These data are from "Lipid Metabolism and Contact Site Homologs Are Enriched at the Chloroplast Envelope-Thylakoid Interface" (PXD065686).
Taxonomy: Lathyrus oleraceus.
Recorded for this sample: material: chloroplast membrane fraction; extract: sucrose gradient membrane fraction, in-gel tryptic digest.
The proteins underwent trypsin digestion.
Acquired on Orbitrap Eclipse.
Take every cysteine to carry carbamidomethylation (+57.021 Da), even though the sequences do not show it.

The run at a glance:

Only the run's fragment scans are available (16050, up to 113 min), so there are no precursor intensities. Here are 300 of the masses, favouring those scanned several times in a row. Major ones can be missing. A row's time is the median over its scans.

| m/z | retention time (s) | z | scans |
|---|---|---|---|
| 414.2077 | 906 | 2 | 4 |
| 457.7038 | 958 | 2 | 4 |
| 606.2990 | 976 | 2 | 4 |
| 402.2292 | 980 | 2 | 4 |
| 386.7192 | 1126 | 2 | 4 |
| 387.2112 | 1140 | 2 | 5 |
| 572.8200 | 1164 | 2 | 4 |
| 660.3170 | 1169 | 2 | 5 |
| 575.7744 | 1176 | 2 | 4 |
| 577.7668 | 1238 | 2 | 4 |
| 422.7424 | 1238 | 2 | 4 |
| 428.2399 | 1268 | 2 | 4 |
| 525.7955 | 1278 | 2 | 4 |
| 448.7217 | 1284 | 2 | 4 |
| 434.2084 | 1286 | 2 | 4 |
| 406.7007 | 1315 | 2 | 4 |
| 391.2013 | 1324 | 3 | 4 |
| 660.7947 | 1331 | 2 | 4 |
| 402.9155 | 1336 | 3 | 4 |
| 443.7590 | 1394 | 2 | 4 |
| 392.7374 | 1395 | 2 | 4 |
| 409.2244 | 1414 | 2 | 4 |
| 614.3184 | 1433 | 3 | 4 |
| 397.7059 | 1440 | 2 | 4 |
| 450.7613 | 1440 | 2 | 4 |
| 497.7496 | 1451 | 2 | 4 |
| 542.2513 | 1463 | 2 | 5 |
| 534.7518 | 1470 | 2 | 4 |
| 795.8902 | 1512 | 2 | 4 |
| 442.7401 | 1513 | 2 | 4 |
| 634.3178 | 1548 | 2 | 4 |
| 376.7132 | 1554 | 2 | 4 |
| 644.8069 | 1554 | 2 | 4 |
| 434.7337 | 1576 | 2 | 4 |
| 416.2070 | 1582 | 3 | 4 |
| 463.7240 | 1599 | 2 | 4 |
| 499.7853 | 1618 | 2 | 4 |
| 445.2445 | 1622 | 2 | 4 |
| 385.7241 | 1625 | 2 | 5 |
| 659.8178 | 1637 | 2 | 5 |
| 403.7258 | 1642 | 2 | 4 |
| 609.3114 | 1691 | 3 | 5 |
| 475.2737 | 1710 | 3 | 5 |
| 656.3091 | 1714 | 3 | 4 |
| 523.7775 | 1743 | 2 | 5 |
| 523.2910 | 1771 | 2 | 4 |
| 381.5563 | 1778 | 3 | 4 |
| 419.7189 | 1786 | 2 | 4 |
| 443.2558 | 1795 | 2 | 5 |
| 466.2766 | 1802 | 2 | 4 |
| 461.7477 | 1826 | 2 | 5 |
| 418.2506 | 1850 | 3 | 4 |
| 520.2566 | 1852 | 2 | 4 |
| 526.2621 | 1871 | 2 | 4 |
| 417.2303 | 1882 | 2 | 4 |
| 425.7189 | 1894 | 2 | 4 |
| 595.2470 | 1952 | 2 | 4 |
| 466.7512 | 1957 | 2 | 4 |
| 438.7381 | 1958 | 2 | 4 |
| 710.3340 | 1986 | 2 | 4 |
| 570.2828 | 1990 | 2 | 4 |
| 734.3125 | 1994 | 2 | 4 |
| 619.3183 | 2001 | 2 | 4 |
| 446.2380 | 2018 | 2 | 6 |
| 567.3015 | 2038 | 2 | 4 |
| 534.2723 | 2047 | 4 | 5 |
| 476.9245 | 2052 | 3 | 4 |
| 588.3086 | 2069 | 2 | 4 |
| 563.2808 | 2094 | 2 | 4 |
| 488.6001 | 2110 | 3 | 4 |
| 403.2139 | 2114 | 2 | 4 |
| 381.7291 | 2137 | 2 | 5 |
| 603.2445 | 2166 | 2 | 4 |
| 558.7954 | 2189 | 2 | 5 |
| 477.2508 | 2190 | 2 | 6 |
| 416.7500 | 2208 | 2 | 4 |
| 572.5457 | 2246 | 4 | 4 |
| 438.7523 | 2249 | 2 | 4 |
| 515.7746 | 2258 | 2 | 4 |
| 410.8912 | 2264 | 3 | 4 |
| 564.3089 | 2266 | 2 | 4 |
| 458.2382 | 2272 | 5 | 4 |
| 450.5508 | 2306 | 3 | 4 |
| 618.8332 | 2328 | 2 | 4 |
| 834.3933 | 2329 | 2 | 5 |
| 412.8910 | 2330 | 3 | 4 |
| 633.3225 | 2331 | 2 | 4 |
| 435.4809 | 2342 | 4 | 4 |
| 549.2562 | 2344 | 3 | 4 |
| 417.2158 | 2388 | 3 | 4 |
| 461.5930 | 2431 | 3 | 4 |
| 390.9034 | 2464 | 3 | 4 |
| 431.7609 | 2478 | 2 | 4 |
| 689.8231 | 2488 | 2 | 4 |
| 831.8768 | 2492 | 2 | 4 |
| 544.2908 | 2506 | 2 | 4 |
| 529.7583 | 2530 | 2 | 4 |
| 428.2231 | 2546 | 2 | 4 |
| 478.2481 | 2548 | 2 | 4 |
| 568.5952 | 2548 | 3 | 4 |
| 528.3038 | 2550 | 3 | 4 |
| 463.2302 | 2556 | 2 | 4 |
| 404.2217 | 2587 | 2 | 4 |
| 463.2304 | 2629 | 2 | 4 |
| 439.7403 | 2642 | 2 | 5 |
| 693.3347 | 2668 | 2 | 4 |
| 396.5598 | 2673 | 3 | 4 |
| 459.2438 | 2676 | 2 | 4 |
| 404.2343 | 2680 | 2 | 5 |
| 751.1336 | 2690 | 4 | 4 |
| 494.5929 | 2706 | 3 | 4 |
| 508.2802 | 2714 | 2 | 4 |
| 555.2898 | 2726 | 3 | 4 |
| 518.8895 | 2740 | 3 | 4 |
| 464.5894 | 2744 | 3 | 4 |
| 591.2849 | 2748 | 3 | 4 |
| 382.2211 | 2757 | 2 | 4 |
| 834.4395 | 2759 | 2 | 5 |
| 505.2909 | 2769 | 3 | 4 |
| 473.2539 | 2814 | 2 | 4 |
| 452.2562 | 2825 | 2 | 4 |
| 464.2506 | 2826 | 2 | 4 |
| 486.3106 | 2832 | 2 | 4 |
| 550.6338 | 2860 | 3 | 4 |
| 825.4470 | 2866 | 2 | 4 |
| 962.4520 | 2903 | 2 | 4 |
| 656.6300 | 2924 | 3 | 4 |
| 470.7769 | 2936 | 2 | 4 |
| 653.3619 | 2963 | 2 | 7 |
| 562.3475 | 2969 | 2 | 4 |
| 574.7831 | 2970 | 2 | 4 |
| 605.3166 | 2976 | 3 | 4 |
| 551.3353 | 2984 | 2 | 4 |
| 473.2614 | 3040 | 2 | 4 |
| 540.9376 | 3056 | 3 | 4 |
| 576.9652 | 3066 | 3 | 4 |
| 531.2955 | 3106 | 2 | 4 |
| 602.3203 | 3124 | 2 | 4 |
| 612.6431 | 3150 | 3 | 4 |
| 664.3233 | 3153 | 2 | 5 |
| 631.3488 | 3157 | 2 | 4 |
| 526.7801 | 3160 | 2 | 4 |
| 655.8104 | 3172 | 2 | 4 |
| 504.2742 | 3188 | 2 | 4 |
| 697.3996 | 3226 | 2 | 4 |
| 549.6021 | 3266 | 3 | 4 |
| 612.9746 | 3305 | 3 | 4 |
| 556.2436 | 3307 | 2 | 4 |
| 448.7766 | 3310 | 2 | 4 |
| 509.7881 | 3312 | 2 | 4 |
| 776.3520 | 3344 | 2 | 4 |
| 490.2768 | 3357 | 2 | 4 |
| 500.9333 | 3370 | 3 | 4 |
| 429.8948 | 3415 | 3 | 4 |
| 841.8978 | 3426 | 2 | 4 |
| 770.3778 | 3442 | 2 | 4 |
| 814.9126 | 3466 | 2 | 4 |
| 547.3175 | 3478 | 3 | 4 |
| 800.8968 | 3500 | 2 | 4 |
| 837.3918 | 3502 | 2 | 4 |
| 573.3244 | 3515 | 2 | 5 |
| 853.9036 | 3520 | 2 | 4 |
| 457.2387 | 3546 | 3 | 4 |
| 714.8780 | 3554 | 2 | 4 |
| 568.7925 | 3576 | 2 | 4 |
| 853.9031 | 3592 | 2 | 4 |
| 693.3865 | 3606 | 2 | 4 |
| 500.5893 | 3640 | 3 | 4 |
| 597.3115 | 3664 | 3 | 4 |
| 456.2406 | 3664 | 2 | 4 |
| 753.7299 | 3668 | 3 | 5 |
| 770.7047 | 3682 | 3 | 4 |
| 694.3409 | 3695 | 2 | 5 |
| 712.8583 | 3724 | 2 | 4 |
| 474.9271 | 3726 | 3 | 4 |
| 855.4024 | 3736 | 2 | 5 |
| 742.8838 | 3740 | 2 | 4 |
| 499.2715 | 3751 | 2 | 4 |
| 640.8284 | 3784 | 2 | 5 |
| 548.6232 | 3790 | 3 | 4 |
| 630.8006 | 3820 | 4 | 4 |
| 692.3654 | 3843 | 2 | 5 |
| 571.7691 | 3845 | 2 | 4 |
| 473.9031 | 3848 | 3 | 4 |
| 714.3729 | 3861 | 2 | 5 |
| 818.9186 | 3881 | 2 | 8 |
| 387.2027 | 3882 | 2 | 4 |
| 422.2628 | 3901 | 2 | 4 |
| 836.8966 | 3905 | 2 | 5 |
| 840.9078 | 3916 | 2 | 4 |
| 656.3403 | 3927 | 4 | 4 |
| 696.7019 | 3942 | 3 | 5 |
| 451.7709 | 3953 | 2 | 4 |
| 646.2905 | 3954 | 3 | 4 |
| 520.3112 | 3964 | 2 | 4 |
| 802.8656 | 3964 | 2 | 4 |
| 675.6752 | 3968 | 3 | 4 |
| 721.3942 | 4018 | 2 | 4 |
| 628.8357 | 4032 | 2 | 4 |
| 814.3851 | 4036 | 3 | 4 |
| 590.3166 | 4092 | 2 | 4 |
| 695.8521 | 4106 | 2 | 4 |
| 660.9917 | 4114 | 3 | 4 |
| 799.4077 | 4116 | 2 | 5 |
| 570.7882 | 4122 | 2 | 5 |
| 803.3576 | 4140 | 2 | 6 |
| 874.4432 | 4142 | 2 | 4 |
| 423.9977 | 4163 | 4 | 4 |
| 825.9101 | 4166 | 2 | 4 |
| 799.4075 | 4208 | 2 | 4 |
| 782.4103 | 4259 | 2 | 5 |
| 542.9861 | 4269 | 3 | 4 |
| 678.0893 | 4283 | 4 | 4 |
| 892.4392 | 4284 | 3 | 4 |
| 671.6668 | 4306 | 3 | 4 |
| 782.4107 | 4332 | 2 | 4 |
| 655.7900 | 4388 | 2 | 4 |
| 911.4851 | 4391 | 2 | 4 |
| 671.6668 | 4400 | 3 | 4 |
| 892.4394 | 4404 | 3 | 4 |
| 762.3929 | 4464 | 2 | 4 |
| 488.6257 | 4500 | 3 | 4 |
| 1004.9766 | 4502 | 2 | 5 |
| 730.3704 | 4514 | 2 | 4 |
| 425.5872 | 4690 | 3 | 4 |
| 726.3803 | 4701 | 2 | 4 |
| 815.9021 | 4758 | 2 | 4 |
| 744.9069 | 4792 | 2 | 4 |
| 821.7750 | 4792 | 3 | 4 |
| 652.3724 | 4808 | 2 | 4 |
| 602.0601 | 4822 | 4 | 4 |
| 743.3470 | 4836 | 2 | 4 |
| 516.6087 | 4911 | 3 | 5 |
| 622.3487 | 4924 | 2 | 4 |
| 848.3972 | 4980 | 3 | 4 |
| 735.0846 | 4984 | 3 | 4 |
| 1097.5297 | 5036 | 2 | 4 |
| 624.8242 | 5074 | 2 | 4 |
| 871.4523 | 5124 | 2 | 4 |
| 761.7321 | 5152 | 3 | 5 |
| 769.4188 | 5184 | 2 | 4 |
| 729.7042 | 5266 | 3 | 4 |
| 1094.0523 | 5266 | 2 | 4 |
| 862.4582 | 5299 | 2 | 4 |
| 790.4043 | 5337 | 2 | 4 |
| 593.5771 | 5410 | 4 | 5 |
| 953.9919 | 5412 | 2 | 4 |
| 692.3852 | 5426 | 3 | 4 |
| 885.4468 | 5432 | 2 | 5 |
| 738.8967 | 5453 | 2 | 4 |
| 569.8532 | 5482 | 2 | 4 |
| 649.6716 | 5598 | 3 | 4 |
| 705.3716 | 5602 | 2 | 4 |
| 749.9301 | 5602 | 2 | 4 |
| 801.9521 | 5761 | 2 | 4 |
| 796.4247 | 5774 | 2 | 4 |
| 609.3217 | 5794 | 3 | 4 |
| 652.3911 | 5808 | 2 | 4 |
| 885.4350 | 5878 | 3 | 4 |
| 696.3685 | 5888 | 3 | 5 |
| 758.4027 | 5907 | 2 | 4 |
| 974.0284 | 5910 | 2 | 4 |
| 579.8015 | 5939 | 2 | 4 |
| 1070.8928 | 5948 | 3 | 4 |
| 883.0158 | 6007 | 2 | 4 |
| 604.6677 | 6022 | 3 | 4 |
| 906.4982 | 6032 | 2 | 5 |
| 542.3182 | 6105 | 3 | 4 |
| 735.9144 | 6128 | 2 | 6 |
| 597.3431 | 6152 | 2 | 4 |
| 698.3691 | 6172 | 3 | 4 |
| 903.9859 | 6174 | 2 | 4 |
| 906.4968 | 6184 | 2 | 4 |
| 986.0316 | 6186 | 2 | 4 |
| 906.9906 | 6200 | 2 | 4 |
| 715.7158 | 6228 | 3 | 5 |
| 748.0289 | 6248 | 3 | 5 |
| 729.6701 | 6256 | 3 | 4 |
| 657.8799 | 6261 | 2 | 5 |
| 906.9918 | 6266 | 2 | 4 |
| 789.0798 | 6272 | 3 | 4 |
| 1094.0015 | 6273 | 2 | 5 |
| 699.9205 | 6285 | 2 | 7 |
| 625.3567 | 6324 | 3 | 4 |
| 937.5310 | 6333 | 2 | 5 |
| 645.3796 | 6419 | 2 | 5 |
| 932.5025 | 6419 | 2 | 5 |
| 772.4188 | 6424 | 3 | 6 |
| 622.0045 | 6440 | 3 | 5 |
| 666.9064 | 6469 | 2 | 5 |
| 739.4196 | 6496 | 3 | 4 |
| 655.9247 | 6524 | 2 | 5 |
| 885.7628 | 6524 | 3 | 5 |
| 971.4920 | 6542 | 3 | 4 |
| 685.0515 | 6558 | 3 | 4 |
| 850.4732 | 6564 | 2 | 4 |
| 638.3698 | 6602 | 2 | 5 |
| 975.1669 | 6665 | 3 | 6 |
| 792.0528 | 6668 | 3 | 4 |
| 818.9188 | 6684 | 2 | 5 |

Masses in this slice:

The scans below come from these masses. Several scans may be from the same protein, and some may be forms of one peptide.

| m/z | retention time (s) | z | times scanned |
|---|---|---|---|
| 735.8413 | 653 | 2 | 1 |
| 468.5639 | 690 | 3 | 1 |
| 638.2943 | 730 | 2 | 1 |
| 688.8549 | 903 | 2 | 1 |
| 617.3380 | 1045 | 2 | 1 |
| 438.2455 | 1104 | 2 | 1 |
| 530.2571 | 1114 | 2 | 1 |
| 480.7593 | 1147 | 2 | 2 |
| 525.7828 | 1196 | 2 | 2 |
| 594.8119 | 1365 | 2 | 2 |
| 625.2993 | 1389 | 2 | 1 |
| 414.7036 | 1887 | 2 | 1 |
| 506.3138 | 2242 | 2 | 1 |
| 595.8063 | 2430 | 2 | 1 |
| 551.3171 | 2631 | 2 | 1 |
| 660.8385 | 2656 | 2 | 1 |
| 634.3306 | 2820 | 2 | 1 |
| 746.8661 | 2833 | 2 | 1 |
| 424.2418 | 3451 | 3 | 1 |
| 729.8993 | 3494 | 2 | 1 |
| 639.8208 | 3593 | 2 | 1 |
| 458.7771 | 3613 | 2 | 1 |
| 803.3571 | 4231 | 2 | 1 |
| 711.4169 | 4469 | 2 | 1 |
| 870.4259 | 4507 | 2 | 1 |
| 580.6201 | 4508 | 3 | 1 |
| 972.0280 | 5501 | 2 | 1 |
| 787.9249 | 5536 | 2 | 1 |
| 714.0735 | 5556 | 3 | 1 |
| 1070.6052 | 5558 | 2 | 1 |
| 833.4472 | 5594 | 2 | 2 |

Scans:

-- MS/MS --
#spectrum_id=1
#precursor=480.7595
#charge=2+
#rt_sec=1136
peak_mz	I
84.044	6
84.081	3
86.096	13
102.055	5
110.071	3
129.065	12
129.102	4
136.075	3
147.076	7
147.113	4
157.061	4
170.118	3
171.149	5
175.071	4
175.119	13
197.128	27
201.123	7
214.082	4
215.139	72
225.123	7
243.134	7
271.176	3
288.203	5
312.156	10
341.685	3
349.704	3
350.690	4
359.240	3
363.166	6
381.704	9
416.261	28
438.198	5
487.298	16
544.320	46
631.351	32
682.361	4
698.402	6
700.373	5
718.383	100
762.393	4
Top hit: EISSGAGAIR - 0.99
Annotation: [(84.044, "immonium E-H2O"), (86.096, "immonium L/I"), (102.055, "a1"), (129.065, "internal-GA"), (147.076, "internal-SS-CO"), (157.061, "internal-SS-H2O"), (175.071, "internal-SS"), (175.119, "y1"), (201.123, "internal-IS"), (215.139, "a2"), (225.123, "b2-H2O"), (243.134, "b2"), (271.176, "y2-NH3"), (288.203, "y2"), (312.156, "b3-H2O"), (350.690, "y8-H2O 2+"), (359.240, "y3"), (416.261, "y4"), (487.298, "y5"), (544.320, "y6"), (631.351, "y7"), (700.373, "y8-H2O"), (718.383, "y8")]

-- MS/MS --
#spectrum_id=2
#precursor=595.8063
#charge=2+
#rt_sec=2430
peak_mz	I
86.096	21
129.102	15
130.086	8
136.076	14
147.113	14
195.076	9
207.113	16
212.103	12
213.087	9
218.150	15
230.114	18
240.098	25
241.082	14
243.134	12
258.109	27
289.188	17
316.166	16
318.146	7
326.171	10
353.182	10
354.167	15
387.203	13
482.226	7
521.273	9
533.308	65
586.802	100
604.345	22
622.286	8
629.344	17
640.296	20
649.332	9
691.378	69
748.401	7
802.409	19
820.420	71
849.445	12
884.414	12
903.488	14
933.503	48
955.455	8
Top hit: QEIESAPFAAK - 0.99
Annotation: [(86.096, "immonium L/I"), (129.102, "y1-H2O"), (130.086, "y1-NH3"), (147.113, "y1"), (218.150, "y2"), (230.114, "a2"), (240.098, "b2-H2O"), (241.082, "b2-NH3"), (243.134, "internal-EI"), (258.109, "b2"), (289.188, "y3"), (316.166, "internal-APF"), (353.182, "b3-H2O"), (354.167, "b3-NH3"), (387.203, "internal-APFA"), (482.226, "b4-H2O"), (533.308, "y5"), (586.802, "precursor-H2O 2+"), (604.345, "y6"), (640.296, "b6-H2O"), (691.378, "y7"), (802.409, "y8-H2O"), (820.420, "y8"), (884.414, "b8-H2O"), (933.503, "y9"), (955.455, "b9-H2O")]

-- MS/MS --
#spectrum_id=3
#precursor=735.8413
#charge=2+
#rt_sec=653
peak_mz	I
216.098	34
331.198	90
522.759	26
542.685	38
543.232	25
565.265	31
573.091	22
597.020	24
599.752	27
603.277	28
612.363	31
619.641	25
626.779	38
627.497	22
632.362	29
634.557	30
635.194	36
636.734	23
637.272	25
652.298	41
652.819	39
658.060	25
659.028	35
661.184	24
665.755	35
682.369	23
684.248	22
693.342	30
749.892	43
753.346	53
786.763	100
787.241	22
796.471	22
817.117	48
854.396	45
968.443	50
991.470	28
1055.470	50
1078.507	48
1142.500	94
Top hit: LSQSSNTTSSM[Oxidation]PSK - 0.99
Annotation: [(331.198, "y3"), (565.265, "y5"), (626.779, "y12-H2O 2+"), (652.298, "y6"), (753.346, "y7"), (854.396, "y8"), (968.443, "y9"), (991.470, "y10-CH4SO"), (1055.470, "y10"), (1078.507, "y11-CH4SO"), (1142.500, "y11")]

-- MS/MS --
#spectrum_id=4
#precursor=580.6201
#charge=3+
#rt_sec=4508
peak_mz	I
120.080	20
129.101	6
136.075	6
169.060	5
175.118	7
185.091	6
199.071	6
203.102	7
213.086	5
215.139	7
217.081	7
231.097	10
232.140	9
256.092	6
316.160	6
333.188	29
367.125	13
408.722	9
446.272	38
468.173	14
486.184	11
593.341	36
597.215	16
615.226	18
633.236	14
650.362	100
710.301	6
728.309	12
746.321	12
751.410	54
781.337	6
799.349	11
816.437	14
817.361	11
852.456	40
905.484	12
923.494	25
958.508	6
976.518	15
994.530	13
Top hit: EGSETEIAATTGFITGR - 0.99
Annotation: [(120.080, "immonium F"), (169.060, "b2-H2O"), (175.118, "y1"), (185.091, "internal-TT-H2O"), (199.071, "internal-SE-H2O"), (203.102, "internal-TT"), (213.086, "internal-ET-H2O"), (215.139, "internal-IT"), (217.081, "internal-SE"), (231.097, "internal-ET"), (232.140, "y2"), (256.092, "b3-H2O"), (316.160, "y3-NH3"), (333.188, "y3"), (446.272, "y4"), (486.184, "b5-H2O"), (593.341, "y5"), (615.226, "b6-H2O"), (633.236, "b6"), (650.362, "y6"), (728.309, "b7-H2O"), (746.321, "b7"), (751.410, "y7"), (799.349, "b8-H2O"), (817.361, "b8"), (852.456, "y8"), (905.484, "y9-H2O"), (923.494, "y9"), (976.518, "y10-H2O"), (994.530, "y10")]

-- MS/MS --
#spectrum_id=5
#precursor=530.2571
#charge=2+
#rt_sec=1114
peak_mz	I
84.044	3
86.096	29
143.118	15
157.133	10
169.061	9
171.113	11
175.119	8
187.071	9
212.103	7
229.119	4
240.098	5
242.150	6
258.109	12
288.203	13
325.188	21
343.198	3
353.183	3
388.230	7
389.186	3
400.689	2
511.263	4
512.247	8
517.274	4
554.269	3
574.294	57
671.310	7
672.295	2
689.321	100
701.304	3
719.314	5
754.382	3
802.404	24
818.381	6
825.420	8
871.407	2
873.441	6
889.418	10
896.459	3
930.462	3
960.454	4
Top hit: EGAIDGENVR - 0.99
Annotation: [(84.044, "immonium E-H2O"), (86.096, "immonium L/I"), (169.061, "b2-H2O"), (175.119, "y1"), (187.071, "b2"), (229.119, "internal-ID"), (240.098, "b3-H2O"), (242.150, "internal-GAI"), (258.109, "b3"), (353.183, "b4-H2O"), (388.230, "y3"), (517.274, "y4"), (574.294, "y5"), (671.310, "y6-H2O"), (689.321, "y6"), (802.404, "y7"), (873.441, "y8"), (930.462, "y9")]

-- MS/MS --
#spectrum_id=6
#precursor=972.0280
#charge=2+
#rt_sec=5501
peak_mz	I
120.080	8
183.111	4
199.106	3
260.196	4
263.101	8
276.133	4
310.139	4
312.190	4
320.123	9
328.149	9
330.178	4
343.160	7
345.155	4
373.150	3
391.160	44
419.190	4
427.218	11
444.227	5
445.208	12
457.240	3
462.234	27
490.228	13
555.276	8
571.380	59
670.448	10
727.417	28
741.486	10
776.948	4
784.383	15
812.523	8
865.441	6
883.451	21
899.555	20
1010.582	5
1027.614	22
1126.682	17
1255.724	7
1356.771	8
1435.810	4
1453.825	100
Top hit: AGFDVPTEVQSAAVPTILK - 0.99
Annotation: [(120.080, "immonium F"), (199.106, "internal-PT"), (260.196, "y2"), (263.101, "internal-FD"), (276.133, "b3"), (310.139, "internal-PTE-H2O"), (312.190, "internal-PTI"), (320.123, "internal-GFD"), (328.149, "internal-PTE"), (373.150, "b4-H2O"), (391.160, "b4"), (419.190, "internal-GFDV"), (427.218, "internal-VPTE"), (462.234, "a5"), (490.228, "b5"), (555.276, "internal-PTEVQ"), (571.380, "y5"), (670.448, "y6"), (727.417, "y14 2+"), (741.486, "y7"), (776.948, "y15 2+"), (812.523, "y8"), (899.555, "y9"), (1010.582, "y10-NH3"), (1027.614, "y10"), (1126.682, "y11"), (1255.724, "y12"), (1356.771, "y13"), (1435.810, "y14-H2O"), (1453.825, "y14")]

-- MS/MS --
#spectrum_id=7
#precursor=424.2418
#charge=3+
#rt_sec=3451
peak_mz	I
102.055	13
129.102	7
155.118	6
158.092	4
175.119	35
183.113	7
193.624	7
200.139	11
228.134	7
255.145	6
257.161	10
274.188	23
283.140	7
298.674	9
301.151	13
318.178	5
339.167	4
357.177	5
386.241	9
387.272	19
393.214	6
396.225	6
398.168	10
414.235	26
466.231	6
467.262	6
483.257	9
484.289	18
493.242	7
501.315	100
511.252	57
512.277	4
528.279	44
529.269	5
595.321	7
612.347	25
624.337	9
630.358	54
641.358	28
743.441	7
Top hit: KGDINIENLVR - 0.99
Annotation: [(102.055, "immonium E"), (158.092, "y1-NH3"), (175.119, "y1"), (200.139, "internal-IN-CO"), (228.134, "internal-IN"), (257.161, "y2-NH3"), (274.188, "y2"), (283.140, "b3-H2O"), (301.151, "b3"), (339.167, "internal-NIE-H2O"), (357.177, "internal-NIE"), (386.241, "a4"), (387.272, "y3"), (396.225, "b4-H2O"), (414.235, "b4"), (484.289, "y4-NH3"), (501.315, "y4"), (511.252, "b5-NH3"), (528.279, "b5"), (612.347, "y5-H2O"), (624.337, "b6-NH3"), (630.358, "y5"), (641.358, "b6"), (743.441, "y6")]

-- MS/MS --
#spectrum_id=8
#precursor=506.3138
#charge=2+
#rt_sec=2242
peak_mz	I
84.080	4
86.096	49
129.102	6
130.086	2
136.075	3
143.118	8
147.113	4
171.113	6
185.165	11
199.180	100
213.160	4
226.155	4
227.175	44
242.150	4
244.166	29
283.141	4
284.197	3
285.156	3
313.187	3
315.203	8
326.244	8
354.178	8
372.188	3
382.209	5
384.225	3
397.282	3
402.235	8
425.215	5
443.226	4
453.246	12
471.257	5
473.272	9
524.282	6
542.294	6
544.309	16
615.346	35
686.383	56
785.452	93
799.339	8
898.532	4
Top hit: LIVAAAASAPK - 0.99
Annotation: [(84.080, "immonium K-NH3"), (86.096, "immonium L/I"), (129.102, "y1-H2O"), (130.086, "y1-NH3"), (143.118, "internal-VA-CO"), (147.113, "y1"), (171.113, "internal-VA"), (185.165, "internal-IV-CO"), (199.180, "a2"), (213.160, "internal-IV"), (226.155, "y2-H2O"), (227.175, "b2"), (242.150, "internal-VAA"), (244.166, "y2"), (284.197, "internal-IVA"), (285.156, "internal-AAAA"), (313.187, "internal-VAAA"), (315.203, "y3"), (326.244, "b3"), (384.225, "y4-H2O"), (397.282, "b4"), (402.235, "y4"), (473.272, "y5"), (544.309, "y6"), (615.346, "y7"), (686.383, "y8"), (785.452, "y9"), (898.532, "y10")]

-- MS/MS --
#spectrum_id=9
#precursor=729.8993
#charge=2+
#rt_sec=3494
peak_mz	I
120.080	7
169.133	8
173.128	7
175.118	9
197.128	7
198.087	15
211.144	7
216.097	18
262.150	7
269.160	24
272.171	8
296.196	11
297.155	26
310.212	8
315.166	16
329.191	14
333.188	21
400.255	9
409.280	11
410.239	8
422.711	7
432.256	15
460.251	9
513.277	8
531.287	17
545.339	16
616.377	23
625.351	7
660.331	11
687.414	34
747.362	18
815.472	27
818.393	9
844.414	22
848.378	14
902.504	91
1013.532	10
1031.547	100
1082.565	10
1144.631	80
Top hit: GGTVLESQAALVASR - 0.99
Annotation: [(175.118, "y1"), (198.087, "b3-H2O"), (216.097, "b3"), (262.150, "y2"), (297.155, "b4-H2O"), (315.166, "b4"), (333.188, "y3"), (410.239, "b5-H2O"), (432.256, "y4"), (545.339, "y5"), (616.377, "y6"), (687.414, "y7"), (815.472, "y8"), (902.504, "y9"), (1013.532, "y10-H2O"), (1031.547, "y10"), (1144.631, "y11")]

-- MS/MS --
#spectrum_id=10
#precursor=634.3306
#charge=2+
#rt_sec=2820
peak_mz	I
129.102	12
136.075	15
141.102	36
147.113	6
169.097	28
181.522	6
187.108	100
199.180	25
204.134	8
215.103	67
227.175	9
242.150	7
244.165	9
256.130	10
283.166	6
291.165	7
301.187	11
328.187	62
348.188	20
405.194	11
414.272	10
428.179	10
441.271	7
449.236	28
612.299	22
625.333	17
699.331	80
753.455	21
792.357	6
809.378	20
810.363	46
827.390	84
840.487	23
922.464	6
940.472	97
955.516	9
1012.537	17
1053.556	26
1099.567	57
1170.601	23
Top hit: DVIIQSYTGSGK - 0.99
Annotation: [(129.102, "y1-H2O"), (136.075, "immonium Y"), (147.113, "y1"), (187.108, "a2"), (199.180, "internal-II-CO"), (204.134, "y2"), (215.103, "b2"), (227.175, "internal-II"), (242.150, "internal-IQ"), (291.165, "y3"), (328.187, "b3"), (348.188, "y4"), (405.194, "y8-H2O 2+"), (441.271, "b4"), (449.236, "y5"), (612.299, "y6"), (699.331, "y7"), (809.378, "y8-H2O"), (810.363, "y8-NH3"), (827.390, "y8"), (922.464, "y9-H2O"), (940.472, "y9"), (1053.556, "y10")]

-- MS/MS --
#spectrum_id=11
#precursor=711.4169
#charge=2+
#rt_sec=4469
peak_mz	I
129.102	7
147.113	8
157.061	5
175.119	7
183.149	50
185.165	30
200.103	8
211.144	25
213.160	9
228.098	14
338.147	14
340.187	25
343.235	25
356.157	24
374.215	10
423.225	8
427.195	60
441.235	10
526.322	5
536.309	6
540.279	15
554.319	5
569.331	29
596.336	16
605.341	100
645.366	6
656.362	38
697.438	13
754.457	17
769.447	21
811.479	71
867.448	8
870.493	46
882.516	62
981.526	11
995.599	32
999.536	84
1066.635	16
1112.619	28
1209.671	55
Top hit: IVPLETLSPEPVK - 0.99
Annotation: [(129.102, "y1-H2O"), (147.113, "y1"), (183.149, "internal-PL-CO"), (185.165, "a2"), (211.144, "internal-PL"), (213.160, "b2"), (340.187, "internal-PLE"), (343.235, "y3"), (423.225, "internal-PEPV"), (441.235, "internal-PLET"), (554.319, "internal-PLETL"), (569.331, "y5"), (596.336, "y11-H2O 2+"), (605.341, "y11 2+"), (656.362, "y6"), (769.447, "y7"), (870.493, "y8"), (981.526, "y9-H2O"), (999.536, "y9"), (1112.619, "y10"), (1209.671, "y11")]

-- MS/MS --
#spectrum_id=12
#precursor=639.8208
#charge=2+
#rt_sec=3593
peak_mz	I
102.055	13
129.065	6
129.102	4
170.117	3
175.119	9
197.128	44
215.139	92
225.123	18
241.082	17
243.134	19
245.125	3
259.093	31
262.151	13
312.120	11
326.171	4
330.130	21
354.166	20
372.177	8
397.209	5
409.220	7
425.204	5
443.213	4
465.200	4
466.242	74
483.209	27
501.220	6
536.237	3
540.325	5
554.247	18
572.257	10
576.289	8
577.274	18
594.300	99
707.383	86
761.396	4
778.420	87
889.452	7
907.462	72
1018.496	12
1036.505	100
Top hit: EIEEAIQGFSR - 0.99
Annotation: [(102.055, "a1"), (175.119, "y1"), (215.139, "a2"), (225.123, "b2-H2O"), (241.082, "internal-EE-H2O"), (243.134, "b2"), (245.125, "y2-NH3"), (259.093, "internal-EE"), (262.151, "y2"), (312.120, "internal-EEA-H2O"), (330.130, "internal-EEA"), (354.166, "b3-H2O"), (372.177, "b3"), (409.220, "y3"), (443.213, "internal-IEEA"), (466.242, "y4"), (483.209, "b4-H2O"), (501.220, "b4"), (554.247, "b5-H2O"), (572.257, "b5"), (576.289, "y5-H2O"), (577.274, "y5-NH3"), (594.300, "y5"), (707.383, "y6"), (761.396, "y7-NH3"), (778.420, "y7"), (889.452, "y8-H2O"), (907.462, "y8"), (1018.496, "y9-H2O"), (1036.505, "y9")]

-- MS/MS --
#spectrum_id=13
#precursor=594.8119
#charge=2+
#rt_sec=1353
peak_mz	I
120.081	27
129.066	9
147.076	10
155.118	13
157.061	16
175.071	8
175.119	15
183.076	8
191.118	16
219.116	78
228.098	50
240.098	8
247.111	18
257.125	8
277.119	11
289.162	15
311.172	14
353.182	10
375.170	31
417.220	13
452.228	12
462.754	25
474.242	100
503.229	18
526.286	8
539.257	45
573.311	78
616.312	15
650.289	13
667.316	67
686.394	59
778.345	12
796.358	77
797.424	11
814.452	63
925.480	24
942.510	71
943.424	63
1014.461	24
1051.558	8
Top hit: M[Oxidation]VQQLVGGANR - 0.99
Annotation: [(129.066, "internal-GA"), (175.119, "y1"), (219.116, "a2"), (247.111, "b2"), (257.125, "internal-QQ"), (289.162, "y2"), (311.172, "b3-CH4SO"), (375.170, "b3"), (417.220, "y4"), (474.242, "y5"), (503.229, "b4"), (573.311, "y6"), (616.312, "b5"), (686.394, "y7"), (797.424, "y8-NH3"), (814.452, "y8"), (925.480, "y9-NH3"), (942.510, "y9")]
Apparently also in the isolation window: SSAFEQSYNR (2+), giving b2 175.071, y3 452.228, y4 539.257, y5 667.316, y6 796.358, y7 943.424, y8 1014.461

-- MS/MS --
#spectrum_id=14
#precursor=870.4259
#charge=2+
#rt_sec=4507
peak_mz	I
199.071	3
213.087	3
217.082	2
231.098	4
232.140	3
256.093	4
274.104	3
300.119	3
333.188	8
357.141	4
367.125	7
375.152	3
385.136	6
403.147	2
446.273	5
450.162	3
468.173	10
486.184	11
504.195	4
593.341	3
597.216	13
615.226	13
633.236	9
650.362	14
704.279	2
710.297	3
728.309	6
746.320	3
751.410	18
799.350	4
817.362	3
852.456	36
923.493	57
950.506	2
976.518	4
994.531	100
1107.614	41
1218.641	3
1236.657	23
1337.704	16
The same neutral mass as scan 4, in a different charge state and at about the same time. The peaks in common include scan 4's y3, y4, y5, y6, y7, y8, y9 and y10.
Top hit: EGSETEIAATTGFITGR - 0.98
Annotation: [(199.071, "internal-SE-H2O"), (213.087, "internal-ET-H2O"), (217.082, "internal-SE"), (231.098, "internal-ET"), (232.140, "y2"), (256.093, "b3-H2O"), (274.104, "b3"), (333.188, "y3"), (375.152, "a4"), (385.136, "b4-H2O"), (403.147, "b4"), (446.273, "y4"), (486.184, "b5-H2O"), (504.195, "b5"), (593.341, "y5"), (615.226, "b6-H2O"), (633.236, "b6"), (650.362, "y6"), (728.309, "b7-H2O"), (746.320, "b7"), (751.410, "y7"), (799.350, "b8-H2O"), (817.362, "b8"), (852.456, "y8"), (923.493, "y9"), (976.518, "y10-H2O"), (994.531, "y10"), (1107.614, "y11"), (1218.641, "y12-H2O"), (1236.657, "y12"), (1337.704, "y13")]

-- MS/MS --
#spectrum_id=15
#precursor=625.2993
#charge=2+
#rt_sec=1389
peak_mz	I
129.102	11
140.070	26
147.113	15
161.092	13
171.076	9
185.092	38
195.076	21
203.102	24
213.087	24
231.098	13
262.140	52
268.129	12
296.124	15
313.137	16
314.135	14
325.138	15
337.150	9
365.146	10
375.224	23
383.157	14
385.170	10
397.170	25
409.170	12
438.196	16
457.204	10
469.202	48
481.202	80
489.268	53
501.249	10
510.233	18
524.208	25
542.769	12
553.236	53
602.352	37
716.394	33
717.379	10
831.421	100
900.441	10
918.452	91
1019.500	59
Top hit: ETTSN[Deamidated]NINIDK - 0.60; or ETTSNN[Deamidated]INIDK - 0.40
These differ only in where the modification sits.
Annotation, assuming the first: [(129.102, "y1-H2O"), (147.113, "y1"), (203.102, "a2"), (213.087, "b2-H2O"), (231.098, "b2"), (262.140, "y2"), (314.135, "b3-H2O"), (375.224, "y3"), (457.204, "internal-N[Deamidated]NIN"), (489.268, "y4"), (501.249, "y9-H2O 2+"), (602.352, "y5"), (716.394, "y6"), (831.421, "y7"), (900.441, "y8-H2O"), (918.452, "y8"), (1019.500, "y9")]

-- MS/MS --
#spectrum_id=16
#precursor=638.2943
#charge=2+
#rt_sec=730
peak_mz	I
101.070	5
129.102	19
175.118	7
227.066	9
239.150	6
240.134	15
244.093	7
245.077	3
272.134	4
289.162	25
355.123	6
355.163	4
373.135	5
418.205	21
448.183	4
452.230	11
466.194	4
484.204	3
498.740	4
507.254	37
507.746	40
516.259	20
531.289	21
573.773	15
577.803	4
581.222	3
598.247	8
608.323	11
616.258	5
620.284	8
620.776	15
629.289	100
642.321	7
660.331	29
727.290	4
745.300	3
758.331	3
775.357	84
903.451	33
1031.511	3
Top hit: EDQKDEIENR - 0.99
Annotation: [(101.070, "immonium Q"), (175.118, "y1"), (227.066, "b2-H2O"), (244.093, "internal-DQ"), (245.077, "b2"), (272.134, "y2-NH3"), (289.162, "y2"), (355.123, "b3-H2O"), (373.135, "b3"), (418.205, "y3"), (452.230, "y7 2+"), (484.204, "b4-NH3"), (507.254, "y8-H2O 2+"), (507.746, "y8-NH3 2+"), (516.259, "y8 2+"), (531.289, "y4"), (573.773, "y9 2+"), (598.247, "b5-H2O"), (616.258, "b5"), (629.289, "precursor-H2O 2+"), (642.321, "y5-H2O"), (660.331, "y5"), (727.290, "b6-H2O"), (745.300, "b6"), (758.331, "y6-NH3"), (775.357, "y6"), (903.451, "y7"), (1031.511, "y8")]

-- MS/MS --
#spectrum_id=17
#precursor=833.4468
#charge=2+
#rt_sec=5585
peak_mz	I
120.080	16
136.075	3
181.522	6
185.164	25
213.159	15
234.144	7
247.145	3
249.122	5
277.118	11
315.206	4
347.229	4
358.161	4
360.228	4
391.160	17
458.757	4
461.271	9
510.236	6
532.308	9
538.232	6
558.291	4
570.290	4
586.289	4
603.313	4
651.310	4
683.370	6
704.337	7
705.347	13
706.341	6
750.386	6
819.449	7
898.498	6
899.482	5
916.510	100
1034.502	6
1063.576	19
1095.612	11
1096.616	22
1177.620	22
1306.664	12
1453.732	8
Top hit: VIFENFPSSLANLSK - 0.99
Annotation: [(120.080, "immonium F"), (185.164, "a2"), (213.159, "b2"), (234.144, "y2"), (249.122, "internal-FE-CO"), (277.118, "internal-FE"), (347.229, "y3"), (360.228, "b3"), (391.160, "internal-FEN"), (458.757, "y9 2+"), (461.271, "y4"), (532.308, "y5"), (538.232, "internal-FENF"), (570.290, "internal-PSSLAN"), (586.289, "b5-NH3"), (603.313, "b5"), (750.386, "b6"), (819.449, "y8"), (898.498, "y9-H2O"), (899.482, "y9-NH3"), (916.510, "y9"), (1063.576, "y10"), (1177.620, "y11"), (1306.664, "y12"), (1453.732, "y13")]

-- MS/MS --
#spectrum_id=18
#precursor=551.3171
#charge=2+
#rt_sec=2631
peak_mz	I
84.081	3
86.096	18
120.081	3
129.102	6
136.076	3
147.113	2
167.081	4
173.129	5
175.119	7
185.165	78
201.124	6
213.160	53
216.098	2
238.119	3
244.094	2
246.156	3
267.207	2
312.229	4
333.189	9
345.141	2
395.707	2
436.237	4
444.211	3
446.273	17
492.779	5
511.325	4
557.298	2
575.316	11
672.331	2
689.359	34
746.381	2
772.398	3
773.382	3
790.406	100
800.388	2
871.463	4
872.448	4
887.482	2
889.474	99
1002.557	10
Top hit: VLVTNELSAR - 0.99
Annotation: [(86.096, "immonium L/I"), (173.129, "internal-VT-CO"), (175.119, "y1"), (185.165, "a2"), (201.124, "internal-VT"), (213.160, "b2"), (216.098, "internal-TN"), (244.094, "internal-NE"), (246.156, "y2"), (312.229, "b3"), (333.189, "y3"), (345.141, "internal-TNE"), (395.707, "y7 2+"), (436.237, "y8-H2O 2+"), (444.211, "internal-VTNE"), (446.273, "y4"), (492.779, "y9-H2O 2+"), (575.316, "y5"), (672.331, "y6-NH3"), (689.359, "y6"), (772.398, "y7-H2O"), (773.382, "y7-NH3"), (790.406, "y7"), (871.463, "y8-H2O"), (872.448, "y8-NH3"), (889.474, "y8"), (1002.557, "y9")]

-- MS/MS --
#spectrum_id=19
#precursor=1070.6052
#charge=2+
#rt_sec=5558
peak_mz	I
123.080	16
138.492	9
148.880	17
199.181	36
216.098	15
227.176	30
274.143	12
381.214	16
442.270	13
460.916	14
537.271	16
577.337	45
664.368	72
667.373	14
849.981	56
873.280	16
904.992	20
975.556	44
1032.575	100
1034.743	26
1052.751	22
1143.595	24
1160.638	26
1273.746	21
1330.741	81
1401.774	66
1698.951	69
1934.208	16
Top hit: ILSQPSLAGLQGPTISPVFSK - 0.99
Annotation: [(199.181, "a2"), (216.098, "internal-SQ"), (227.176, "b2"), (381.214, "y3"), (442.270, "b4"), (577.337, "y5"), (664.368, "y6"), (849.981, "y17 2+"), (975.556, "y9"), (1032.575, "y10"), (1160.638, "y11"), (1330.741, "y13"), (1401.774, "y14"), (1698.951, "y17")]

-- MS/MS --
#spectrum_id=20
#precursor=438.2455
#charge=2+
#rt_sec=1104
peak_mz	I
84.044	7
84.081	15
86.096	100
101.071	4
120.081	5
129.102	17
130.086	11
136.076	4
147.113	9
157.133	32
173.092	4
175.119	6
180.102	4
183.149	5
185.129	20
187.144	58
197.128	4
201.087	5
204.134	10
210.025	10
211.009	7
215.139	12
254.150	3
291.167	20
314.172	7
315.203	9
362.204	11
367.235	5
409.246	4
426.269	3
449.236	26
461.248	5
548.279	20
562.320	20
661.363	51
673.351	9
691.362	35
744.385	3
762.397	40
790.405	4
Top hit: IAELSASGK - 0.99
Annotation: [(84.044, "immonium E-H2O"), (84.081, "immonium K-NH3"), (86.096, "immonium L/I"), (129.102, "y1-H2O"), (130.086, "y1-NH3"), (147.113, "y1"), (157.133, "a2"), (173.092, "y4-NH3 2+"), (185.129, "b2"), (201.087, "internal-AE"), (204.134, "y2"), (291.167, "y3"), (314.172, "b3"), (362.204, "y4"), (409.246, "b4-H2O"), (449.236, "y5"), (562.320, "y6"), (673.351, "y7-H2O"), (691.362, "y7"), (744.385, "y8-H2O"), (762.397, "y8")]

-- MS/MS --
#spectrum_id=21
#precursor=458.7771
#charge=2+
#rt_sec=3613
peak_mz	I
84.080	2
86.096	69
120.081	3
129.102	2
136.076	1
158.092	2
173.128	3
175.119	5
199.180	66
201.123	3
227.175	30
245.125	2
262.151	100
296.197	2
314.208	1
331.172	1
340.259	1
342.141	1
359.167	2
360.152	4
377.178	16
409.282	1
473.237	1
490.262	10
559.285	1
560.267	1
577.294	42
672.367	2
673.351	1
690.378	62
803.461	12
Top hit: ILISLN[Deamidated]SR - 0.99
Annotation: [(86.096, "immonium L/I"), (158.092, "y1-NH3"), (173.128, "internal-IS-CO"), (175.119, "y1"), (199.180, "a2"), (201.123, "internal-IS"), (227.175, "b2"), (245.125, "y2-NH3"), (262.151, "y2"), (296.197, "internal-LIS-H2O"), (314.208, "internal-LIS"), (340.259, "b3"), (359.167, "y3-H2O"), (360.152, "y3-NH3"), (377.178, "y3"), (409.282, "b4-H2O"), (473.237, "y4-NH3"), (490.262, "y4"), (559.285, "y5-H2O"), (560.267, "y5-NH3"), (577.294, "y5"), (672.367, "y6-H2O"), (673.351, "y6-NH3"), (690.378, "y6"), (803.461, "y7")]

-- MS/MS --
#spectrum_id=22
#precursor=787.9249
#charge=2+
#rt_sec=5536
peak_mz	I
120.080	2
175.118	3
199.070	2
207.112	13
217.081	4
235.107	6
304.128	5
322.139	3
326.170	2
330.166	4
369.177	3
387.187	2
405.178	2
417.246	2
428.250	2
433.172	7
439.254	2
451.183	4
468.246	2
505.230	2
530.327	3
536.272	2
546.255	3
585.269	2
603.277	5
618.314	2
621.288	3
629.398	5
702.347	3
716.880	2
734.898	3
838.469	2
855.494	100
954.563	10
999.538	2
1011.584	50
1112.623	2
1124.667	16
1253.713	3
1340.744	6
Top hit: SFSELGVPEVLIER - 0.99
Annotation: [(120.080, "immonium F"), (175.118, "y1"), (199.070, "internal-SE-H2O"), (207.112, "a2"), (217.081, "internal-SE"), (235.107, "b2"), (304.128, "b3-H2O"), (322.139, "b3"), (326.170, "internal-VPE"), (330.166, "internal-SEL"), (387.187, "internal-SELG"), (417.246, "y3"), (428.250, "y7 2+"), (433.172, "b4-H2O"), (439.254, "internal-PEVL"), (451.183, "b4"), (530.327, "y4"), (546.255, "b5-H2O"), (603.277, "b6-H2O"), (621.288, "b6"), (629.398, "y5"), (702.347, "b7-H2O"), (838.469, "y7-NH3"), (855.494, "y7"), (954.563, "y8"), (1011.584, "y9"), (1124.667, "y10"), (1253.713, "y11"), (1340.744, "y12")]

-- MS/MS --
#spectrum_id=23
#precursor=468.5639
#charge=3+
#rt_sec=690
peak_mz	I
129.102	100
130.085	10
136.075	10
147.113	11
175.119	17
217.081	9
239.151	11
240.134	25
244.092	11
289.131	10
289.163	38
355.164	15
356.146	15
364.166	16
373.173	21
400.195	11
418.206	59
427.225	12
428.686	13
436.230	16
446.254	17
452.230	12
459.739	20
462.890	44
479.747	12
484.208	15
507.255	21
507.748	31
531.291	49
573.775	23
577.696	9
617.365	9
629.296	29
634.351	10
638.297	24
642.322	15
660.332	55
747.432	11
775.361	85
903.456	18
Relative to scan 16, the neutral mass is about 128.10 Da heavier. Shared peaks include scan 16's y2, y3, y4, y5, y6, y7, y7 2+ and y9 2+. Shifted by that mass: scan 16's b2 to 373.173 (b3 here).
Top hit: KEDQKDEIENR - 0.99
Annotation: [(175.119, "y1"), (240.134, "b2-H2O"), (244.092, "internal-DQ"), (289.163, "y2"), (355.164, "b3-H2O"), (356.146, "b3-NH3"), (364.166, "b6-NH3 2+"), (373.173, "b3"), (400.195, "y3-H2O"), (418.206, "y3"), (428.686, "b7-NH3 2+"), (452.230, "y7 2+"), (462.890, "precursor-NH3 3+"), (484.208, "b4-NH3"), (507.255, "y8-H2O 2+"), (507.748, "y8-NH3 2+"), (531.291, "y4"), (573.775, "y9 2+"), (629.296, "y10-H2O 2+"), (638.297, "y10 2+"), (642.322, "y5-H2O"), (660.332, "y5"), (775.361, "y6"), (903.456, "y7")]

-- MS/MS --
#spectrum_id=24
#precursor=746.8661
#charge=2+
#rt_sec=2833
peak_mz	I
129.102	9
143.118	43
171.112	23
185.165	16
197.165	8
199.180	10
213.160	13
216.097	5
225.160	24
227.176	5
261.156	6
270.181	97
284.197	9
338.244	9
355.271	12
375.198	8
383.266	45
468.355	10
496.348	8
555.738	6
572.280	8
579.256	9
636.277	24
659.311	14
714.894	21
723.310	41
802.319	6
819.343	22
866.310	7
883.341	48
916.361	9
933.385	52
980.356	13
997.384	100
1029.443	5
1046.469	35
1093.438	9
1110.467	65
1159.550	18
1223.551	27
Top hit: GIVLLNCSGGM[Oxidation]NNK - 0.99
Annotation: [(129.102, "y1-H2O"), (143.118, "a2"), (171.112, "b2"), (185.165, "internal-IV-CO"), (199.180, "internal-LL-CO"), (213.160, "internal-IV"), (227.176, "internal-LL"), (261.156, "y2"), (270.181, "b3"), (355.271, "a4"), (375.198, "y3"), (383.266, "b4"), (468.355, "a5"), (496.348, "b5"), (555.738, "y10 2+"), (572.280, "y6-CH4SO"), (579.256, "y5"), (636.277, "y6"), (659.311, "y7-CH4SO"), (723.310, "y7"), (819.343, "y8-CH4SO"), (866.310, "y8-NH3"), (883.341, "y8"), (933.385, "y9-CH4SO"), (980.356, "y9-NH3"), (997.384, "y9"), (1046.469, "y10-CH4SO"), (1093.438, "y10-NH3"), (1110.467, "y10"), (1159.550, "y11-CH4SO"), (1223.551, "y11")]

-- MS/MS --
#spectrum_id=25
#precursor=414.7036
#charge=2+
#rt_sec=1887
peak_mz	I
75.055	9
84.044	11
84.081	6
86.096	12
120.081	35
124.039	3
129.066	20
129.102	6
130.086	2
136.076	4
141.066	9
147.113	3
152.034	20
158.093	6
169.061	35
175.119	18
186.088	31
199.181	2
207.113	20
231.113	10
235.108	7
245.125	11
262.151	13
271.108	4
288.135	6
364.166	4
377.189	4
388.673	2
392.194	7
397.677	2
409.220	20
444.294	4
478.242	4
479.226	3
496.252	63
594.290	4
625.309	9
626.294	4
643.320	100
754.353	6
Top hit: GQFSFSR - 0.99
Annotation: [(84.044, "immonium Q-NH3"), (120.081, "immonium F"), (158.093, "a2"), (169.061, "b2-NH3"), (175.119, "y1"), (186.088, "b2"), (207.113, "internal-FS-CO"), (235.108, "internal-FS"), (245.125, "y2-NH3"), (262.151, "y2"), (377.189, "y6-H2O 2+"), (392.194, "y3-NH3"), (409.220, "y3"), (478.242, "y4-H2O"), (479.226, "y4-NH3"), (496.252, "y4"), (625.309, "y5-H2O"), (626.294, "y5-NH3"), (643.320, "y5"), (754.353, "y6-NH3")]

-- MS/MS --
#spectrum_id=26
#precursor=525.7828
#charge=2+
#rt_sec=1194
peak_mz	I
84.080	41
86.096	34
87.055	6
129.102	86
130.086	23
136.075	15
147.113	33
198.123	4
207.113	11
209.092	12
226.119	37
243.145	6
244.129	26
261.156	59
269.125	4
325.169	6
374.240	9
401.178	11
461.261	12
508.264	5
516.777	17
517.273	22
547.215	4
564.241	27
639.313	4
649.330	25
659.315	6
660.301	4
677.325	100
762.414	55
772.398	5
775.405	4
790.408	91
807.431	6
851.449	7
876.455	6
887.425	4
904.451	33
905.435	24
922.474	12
Top hit: ERDYLINK - 0.99
Annotation: [(84.080, "immonium K-NH3"), (86.096, "immonium L/I"), (87.055, "immonium N"), (129.102, "y1-H2O"), (130.086, "y1-NH3"), (136.075, "immonium Y"), (147.113, "y1"), (243.145, "y2-H2O"), (244.129, "y2-NH3"), (261.156, "y2"), (269.125, "b2-NH3"), (374.240, "y3"), (401.178, "b3"), (461.261, "y7 2+"), (516.777, "precursor-H2O 2+"), (517.273, "precursor-NH3 2+"), (547.215, "b4-NH3"), (564.241, "b4"), (649.330, "a5"), (659.315, "b5-H2O"), (660.301, "b5-NH3"), (677.325, "b5"), (762.414, "a6"), (772.398, "b6-H2O"), (790.408, "b6"), (876.455, "a7"), (887.425, "b7-NH3"), (904.451, "b7")]

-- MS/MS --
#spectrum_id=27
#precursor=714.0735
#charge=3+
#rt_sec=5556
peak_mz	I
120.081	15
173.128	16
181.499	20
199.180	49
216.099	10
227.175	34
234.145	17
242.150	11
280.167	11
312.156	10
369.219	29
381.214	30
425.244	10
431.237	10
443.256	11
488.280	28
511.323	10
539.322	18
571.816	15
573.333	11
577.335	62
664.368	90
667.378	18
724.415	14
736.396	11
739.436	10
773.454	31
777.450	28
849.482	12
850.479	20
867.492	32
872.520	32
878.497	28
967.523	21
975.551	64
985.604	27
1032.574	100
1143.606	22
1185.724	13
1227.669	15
The same neutral mass as scan 19, at another charge and at about the same time. The peaks in common include that scan's b2, y3, y5, y6, y9 and y10.
Top hit: ILSQPSLAGLQGPTISPVFSK - 0.99
Annotation: [(120.081, "immonium F"), (199.180, "a2"), (216.099, "internal-SQ"), (227.175, "b2"), (234.145, "y2"), (242.150, "internal-LQ"), (280.167, "y5-H2O 2+"), (381.214, "y3"), (425.244, "b4-NH3"), (431.237, "y8-NH3 2+"), (488.280, "y9 2+"), (511.323, "a5"), (539.322, "b5"), (571.816, "y11-H2O 2+"), (577.335, "y5"), (664.368, "y6"), (739.436, "b7"), (777.450, "y7"), (849.482, "b9-H2O"), (867.492, "b9"), (878.497, "y8"), (975.551, "y9"), (1032.574, "y10"), (1143.606, "y11-NH3")]
Apparently also in the isolation window: IESILVSLPLTSR (2+), giving y5 573.333, y7 773.454, y8 872.520, y9 985.604, y11 1185.724

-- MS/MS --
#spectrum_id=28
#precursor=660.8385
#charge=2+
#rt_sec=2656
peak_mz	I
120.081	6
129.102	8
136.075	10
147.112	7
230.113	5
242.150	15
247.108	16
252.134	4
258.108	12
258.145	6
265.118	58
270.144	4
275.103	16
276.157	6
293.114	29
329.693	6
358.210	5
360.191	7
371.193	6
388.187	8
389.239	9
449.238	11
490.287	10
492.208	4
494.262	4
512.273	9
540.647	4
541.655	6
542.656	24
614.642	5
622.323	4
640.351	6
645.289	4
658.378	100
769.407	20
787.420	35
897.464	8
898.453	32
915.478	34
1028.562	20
Top hit: EYIQEPATIEK - 0.99
Annotation: [(129.102, "y1-H2O"), (136.075, "immonium Y"), (147.112, "y1"), (230.113, "internal-QE-CO"), (242.150, "internal-IQ"), (252.134, "internal-PAT-H2O"), (258.108, "internal-QE"), (258.145, "y2-H2O"), (265.118, "a2"), (270.144, "internal-PAT"), (275.103, "b2-H2O"), (276.157, "y2"), (293.114, "b2"), (329.693, "y6 2+"), (371.193, "internal-IQE"), (388.187, "b3-H2O"), (389.239, "y3"), (449.238, "y8-H2O 2+"), (490.287, "y4"), (512.273, "internal-PATIE"), (645.289, "b5-H2O"), (658.378, "y6"), (769.407, "y7-H2O"), (787.420, "y7"), (897.464, "y8-H2O"), (898.453, "y8-NH3"), (915.478, "y8"), (1028.562, "y9")]

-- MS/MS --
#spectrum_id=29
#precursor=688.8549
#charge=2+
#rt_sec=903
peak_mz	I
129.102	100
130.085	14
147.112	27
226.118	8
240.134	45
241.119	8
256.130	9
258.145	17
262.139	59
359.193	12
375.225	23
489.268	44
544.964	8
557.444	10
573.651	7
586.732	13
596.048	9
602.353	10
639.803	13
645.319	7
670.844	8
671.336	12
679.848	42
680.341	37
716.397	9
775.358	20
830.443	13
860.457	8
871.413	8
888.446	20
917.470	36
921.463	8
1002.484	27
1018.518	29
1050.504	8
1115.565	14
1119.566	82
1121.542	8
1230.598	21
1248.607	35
Top hit: KETTSNNINIDK - 0.99
Annotation: [(129.102, "y1-H2O"), (130.085, "y1-NH3"), (147.112, "y1"), (240.134, "b2-H2O"), (241.119, "b2-NH3"), (258.145, "b2"), (262.139, "y2"), (359.193, "b3"), (375.225, "y3"), (489.268, "y4"), (602.353, "y5"), (679.848, "precursor-H2O 2+"), (680.341, "precursor-NH3 2+"), (716.397, "y6"), (775.358, "b7"), (830.443, "y7"), (871.413, "b8-NH3"), (888.446, "b8"), (917.470, "y8"), (1002.484, "b9"), (1018.518, "y9"), (1115.565, "b10"), (1119.566, "y10"), (1230.598, "b11"), (1248.607, "y11")]

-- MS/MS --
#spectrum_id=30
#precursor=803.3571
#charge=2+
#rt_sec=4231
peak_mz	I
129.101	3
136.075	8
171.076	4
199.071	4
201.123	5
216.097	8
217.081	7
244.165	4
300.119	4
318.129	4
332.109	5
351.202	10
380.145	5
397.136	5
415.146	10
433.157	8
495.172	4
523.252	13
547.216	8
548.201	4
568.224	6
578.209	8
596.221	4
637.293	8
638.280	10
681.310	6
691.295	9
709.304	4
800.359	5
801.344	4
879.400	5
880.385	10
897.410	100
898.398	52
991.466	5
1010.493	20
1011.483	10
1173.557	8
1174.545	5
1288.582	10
Top hit: TN[Deamidated]TDYLPYNGDGFK - 0.95
Annotation: [(129.101, "y1-H2O"), (136.075, "immonium Y"), (199.071, "b2-H2O"), (217.081, "b2"), (300.119, "b3-H2O"), (318.129, "b3"), (332.109, "internal-N[Deamidated]TD"), (351.202, "y3"), (380.145, "internal-TDY"), (415.146, "b4-H2O"), (433.157, "b4"), (495.172, "internal-N[Deamidated]TDY"), (523.252, "y5"), (547.216, "internal-PYNGD"), (568.224, "a5"), (578.209, "b5-H2O"), (596.221, "b5"), (637.293, "y6"), (681.310, "a6"), (691.295, "b6-H2O"), (709.304, "b6"), (800.359, "y7"), (879.400, "y8-H2O"), (880.385, "y8-NH3"), (897.410, "y8"), (1010.493, "y9"), (1173.557, "y10"), (1288.582, "y11")]

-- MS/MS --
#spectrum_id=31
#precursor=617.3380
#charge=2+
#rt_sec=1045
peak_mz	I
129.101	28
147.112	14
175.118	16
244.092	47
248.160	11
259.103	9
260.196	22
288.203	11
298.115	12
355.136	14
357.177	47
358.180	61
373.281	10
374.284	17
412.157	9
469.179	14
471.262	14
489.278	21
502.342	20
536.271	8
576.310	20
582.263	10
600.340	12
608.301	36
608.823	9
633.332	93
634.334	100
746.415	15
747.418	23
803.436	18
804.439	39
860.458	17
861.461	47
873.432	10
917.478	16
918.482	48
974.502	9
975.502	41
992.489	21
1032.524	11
Top hit: KINN[Deamidated]SSEVLTK - 0.55; or KIN[Deamidated]NSSEVLTK - 0.30
These differ only in where the modification sits.
Annotation, assuming the first: [(129.101, "y1-H2O"), (147.112, "y1"), (248.160, "y2"), (608.823, "precursor-NH3 2+"), (873.432, "b8"), (992.489, "y9")]

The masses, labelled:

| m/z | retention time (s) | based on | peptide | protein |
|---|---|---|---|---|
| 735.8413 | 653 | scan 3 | LSQSSNTTSSM[Oxidation]PSK | RNA helicase (A0A9D4YJW1) |
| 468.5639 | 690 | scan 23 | KEDQKDEIENR | ycf1 |
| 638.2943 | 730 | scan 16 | EDQKDEIENR | ycf1 |
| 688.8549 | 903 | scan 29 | KETTSNNINIDK | ycf1 |
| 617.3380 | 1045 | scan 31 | KINN[Deamidated]SSEVLTK (site uncertain) | ycf1 |
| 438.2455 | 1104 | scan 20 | IAELSASGK | RNA helicase (A0A9D4YJW1) |
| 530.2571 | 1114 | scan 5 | EGAIDGENVR | Peptidase S49 domain-containing protein (A0A9D4YPC1) |
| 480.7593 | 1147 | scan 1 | EISSGAGAIR | rpoC1 |
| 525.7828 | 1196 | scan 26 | ERDYLINK | ycf1 |
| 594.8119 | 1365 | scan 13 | M[Oxidation]VQQLVGGANR | RNA helicase (A0A9D4YJW1) |
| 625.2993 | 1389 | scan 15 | ETTSN[Deamidated]NINIDK (site uncertain) | ycf1 |
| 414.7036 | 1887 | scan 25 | GQFSFSR | Peptidase S49 domain-containing protein (A0A9D4YPC1) |
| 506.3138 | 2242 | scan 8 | LIVAAAASAPK | Chlorophyll a-b binding protein, chloroplastic (A0A9D5BRN9) |
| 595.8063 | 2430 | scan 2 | QEIESAPFAAK | RNA helicase (A0A9D4YJW1) |
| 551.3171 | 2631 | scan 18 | VLVTNELSAR | RNA helicase (A0A9D4YJW1) |
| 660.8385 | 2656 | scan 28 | EYIQEPATIEK | Mitochondrial ATP synthase subunit G protein (A0A9D4ZUL7) |
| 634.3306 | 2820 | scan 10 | DVIIQSYTGSGK | RNA helicase (A0A9D4YJW1) |
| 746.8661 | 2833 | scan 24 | GIVLLNCSGGM[Oxidation]NNK | AB hydrolase-1 domain-containing protein (A0A9D4WA28) |
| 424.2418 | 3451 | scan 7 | KGDINIENLVR | ycf1 |
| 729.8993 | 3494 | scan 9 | GGTVLESQAALVASR | ATP phosphoribosyltransferase (A0A9D5H1A3) |
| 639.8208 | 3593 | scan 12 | EIEEAIQGFSR | rpoC1 |
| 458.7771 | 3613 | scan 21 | ILISLN[Deamidated]SR | ycf1 |
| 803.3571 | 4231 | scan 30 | TN[Deamidated]TDYLPYNGDGFK | PSBP |
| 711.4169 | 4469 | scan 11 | IVPLETLSPEPVK | RNA helicase (A0A9D4YJW1) |
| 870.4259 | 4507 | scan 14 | EGSETEIAATTGFITGR | ycf1 |
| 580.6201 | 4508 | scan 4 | EGSETEIAATTGFITGR | ycf1 |
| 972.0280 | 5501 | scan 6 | AGFDVPTEVQSAAVPTILK | RNA helicase (A0A9D4YJW1) |
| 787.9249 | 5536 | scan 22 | SFSELGVPEVLIER | RNA helicase (A0A9D4YJW1) |
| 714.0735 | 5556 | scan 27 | ILSQPSLAGLQGPTISPVFSK | ATP phosphoribosyltransferase (A0A9D5H1A3) |
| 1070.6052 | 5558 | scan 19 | ILSQPSLAGLQGPTISPVFSK | ATP phosphoribosyltransferase (A0A9D5H1A3) |
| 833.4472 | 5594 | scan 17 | VIFENFPSSLANLSK | Plastid-lipid-associated protein 13 (A0A9D4W5Y0) |

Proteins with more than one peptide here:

- Scans 1 and 12: 2 peptides of DNA-directed RNA polymerase subunit beta' (rpoC1, A0A0F6NFZ7). These scans cover residues 195-204 and 672-682 of its 688 residues.
- Scans 2, 3, 6, 10, 11, 13, 18, 20 and 22: 9 peptides of RNA helicase (KIW84_010368, A0A9D4YJW1). These scans cover residues 102-126, 130-148, 151-162, 227-237, 259-267, 349-375 and 463-472 of its 557 residues.
- Scans 4, 7, 14, 15, 16, 21, 23, 26, 29 and 31: 9 peptides of Protein TIC 214 (ycf1, A0A0F6NG81). These scans cover residues 53-69, 301-312, 759-769, 1488-1495, 1537-1547, 1633-1640 and 1654-1664 of its 1720 residues.
- Scans 5 and 25: 2 peptides of Peptidase S49 domain-containing protein (KIW84_010733, A0A9D4YPC1). These scans cover residues 80-89 and 394-400 of its 680 residues.
- Scans 9, 19 and 27: 2 peptides of ATP phosphoribosyltransferase (KIW84_015875, A0A9D5H1A3). These scans cover residues 321-335 and 383-403 of its 464 residues.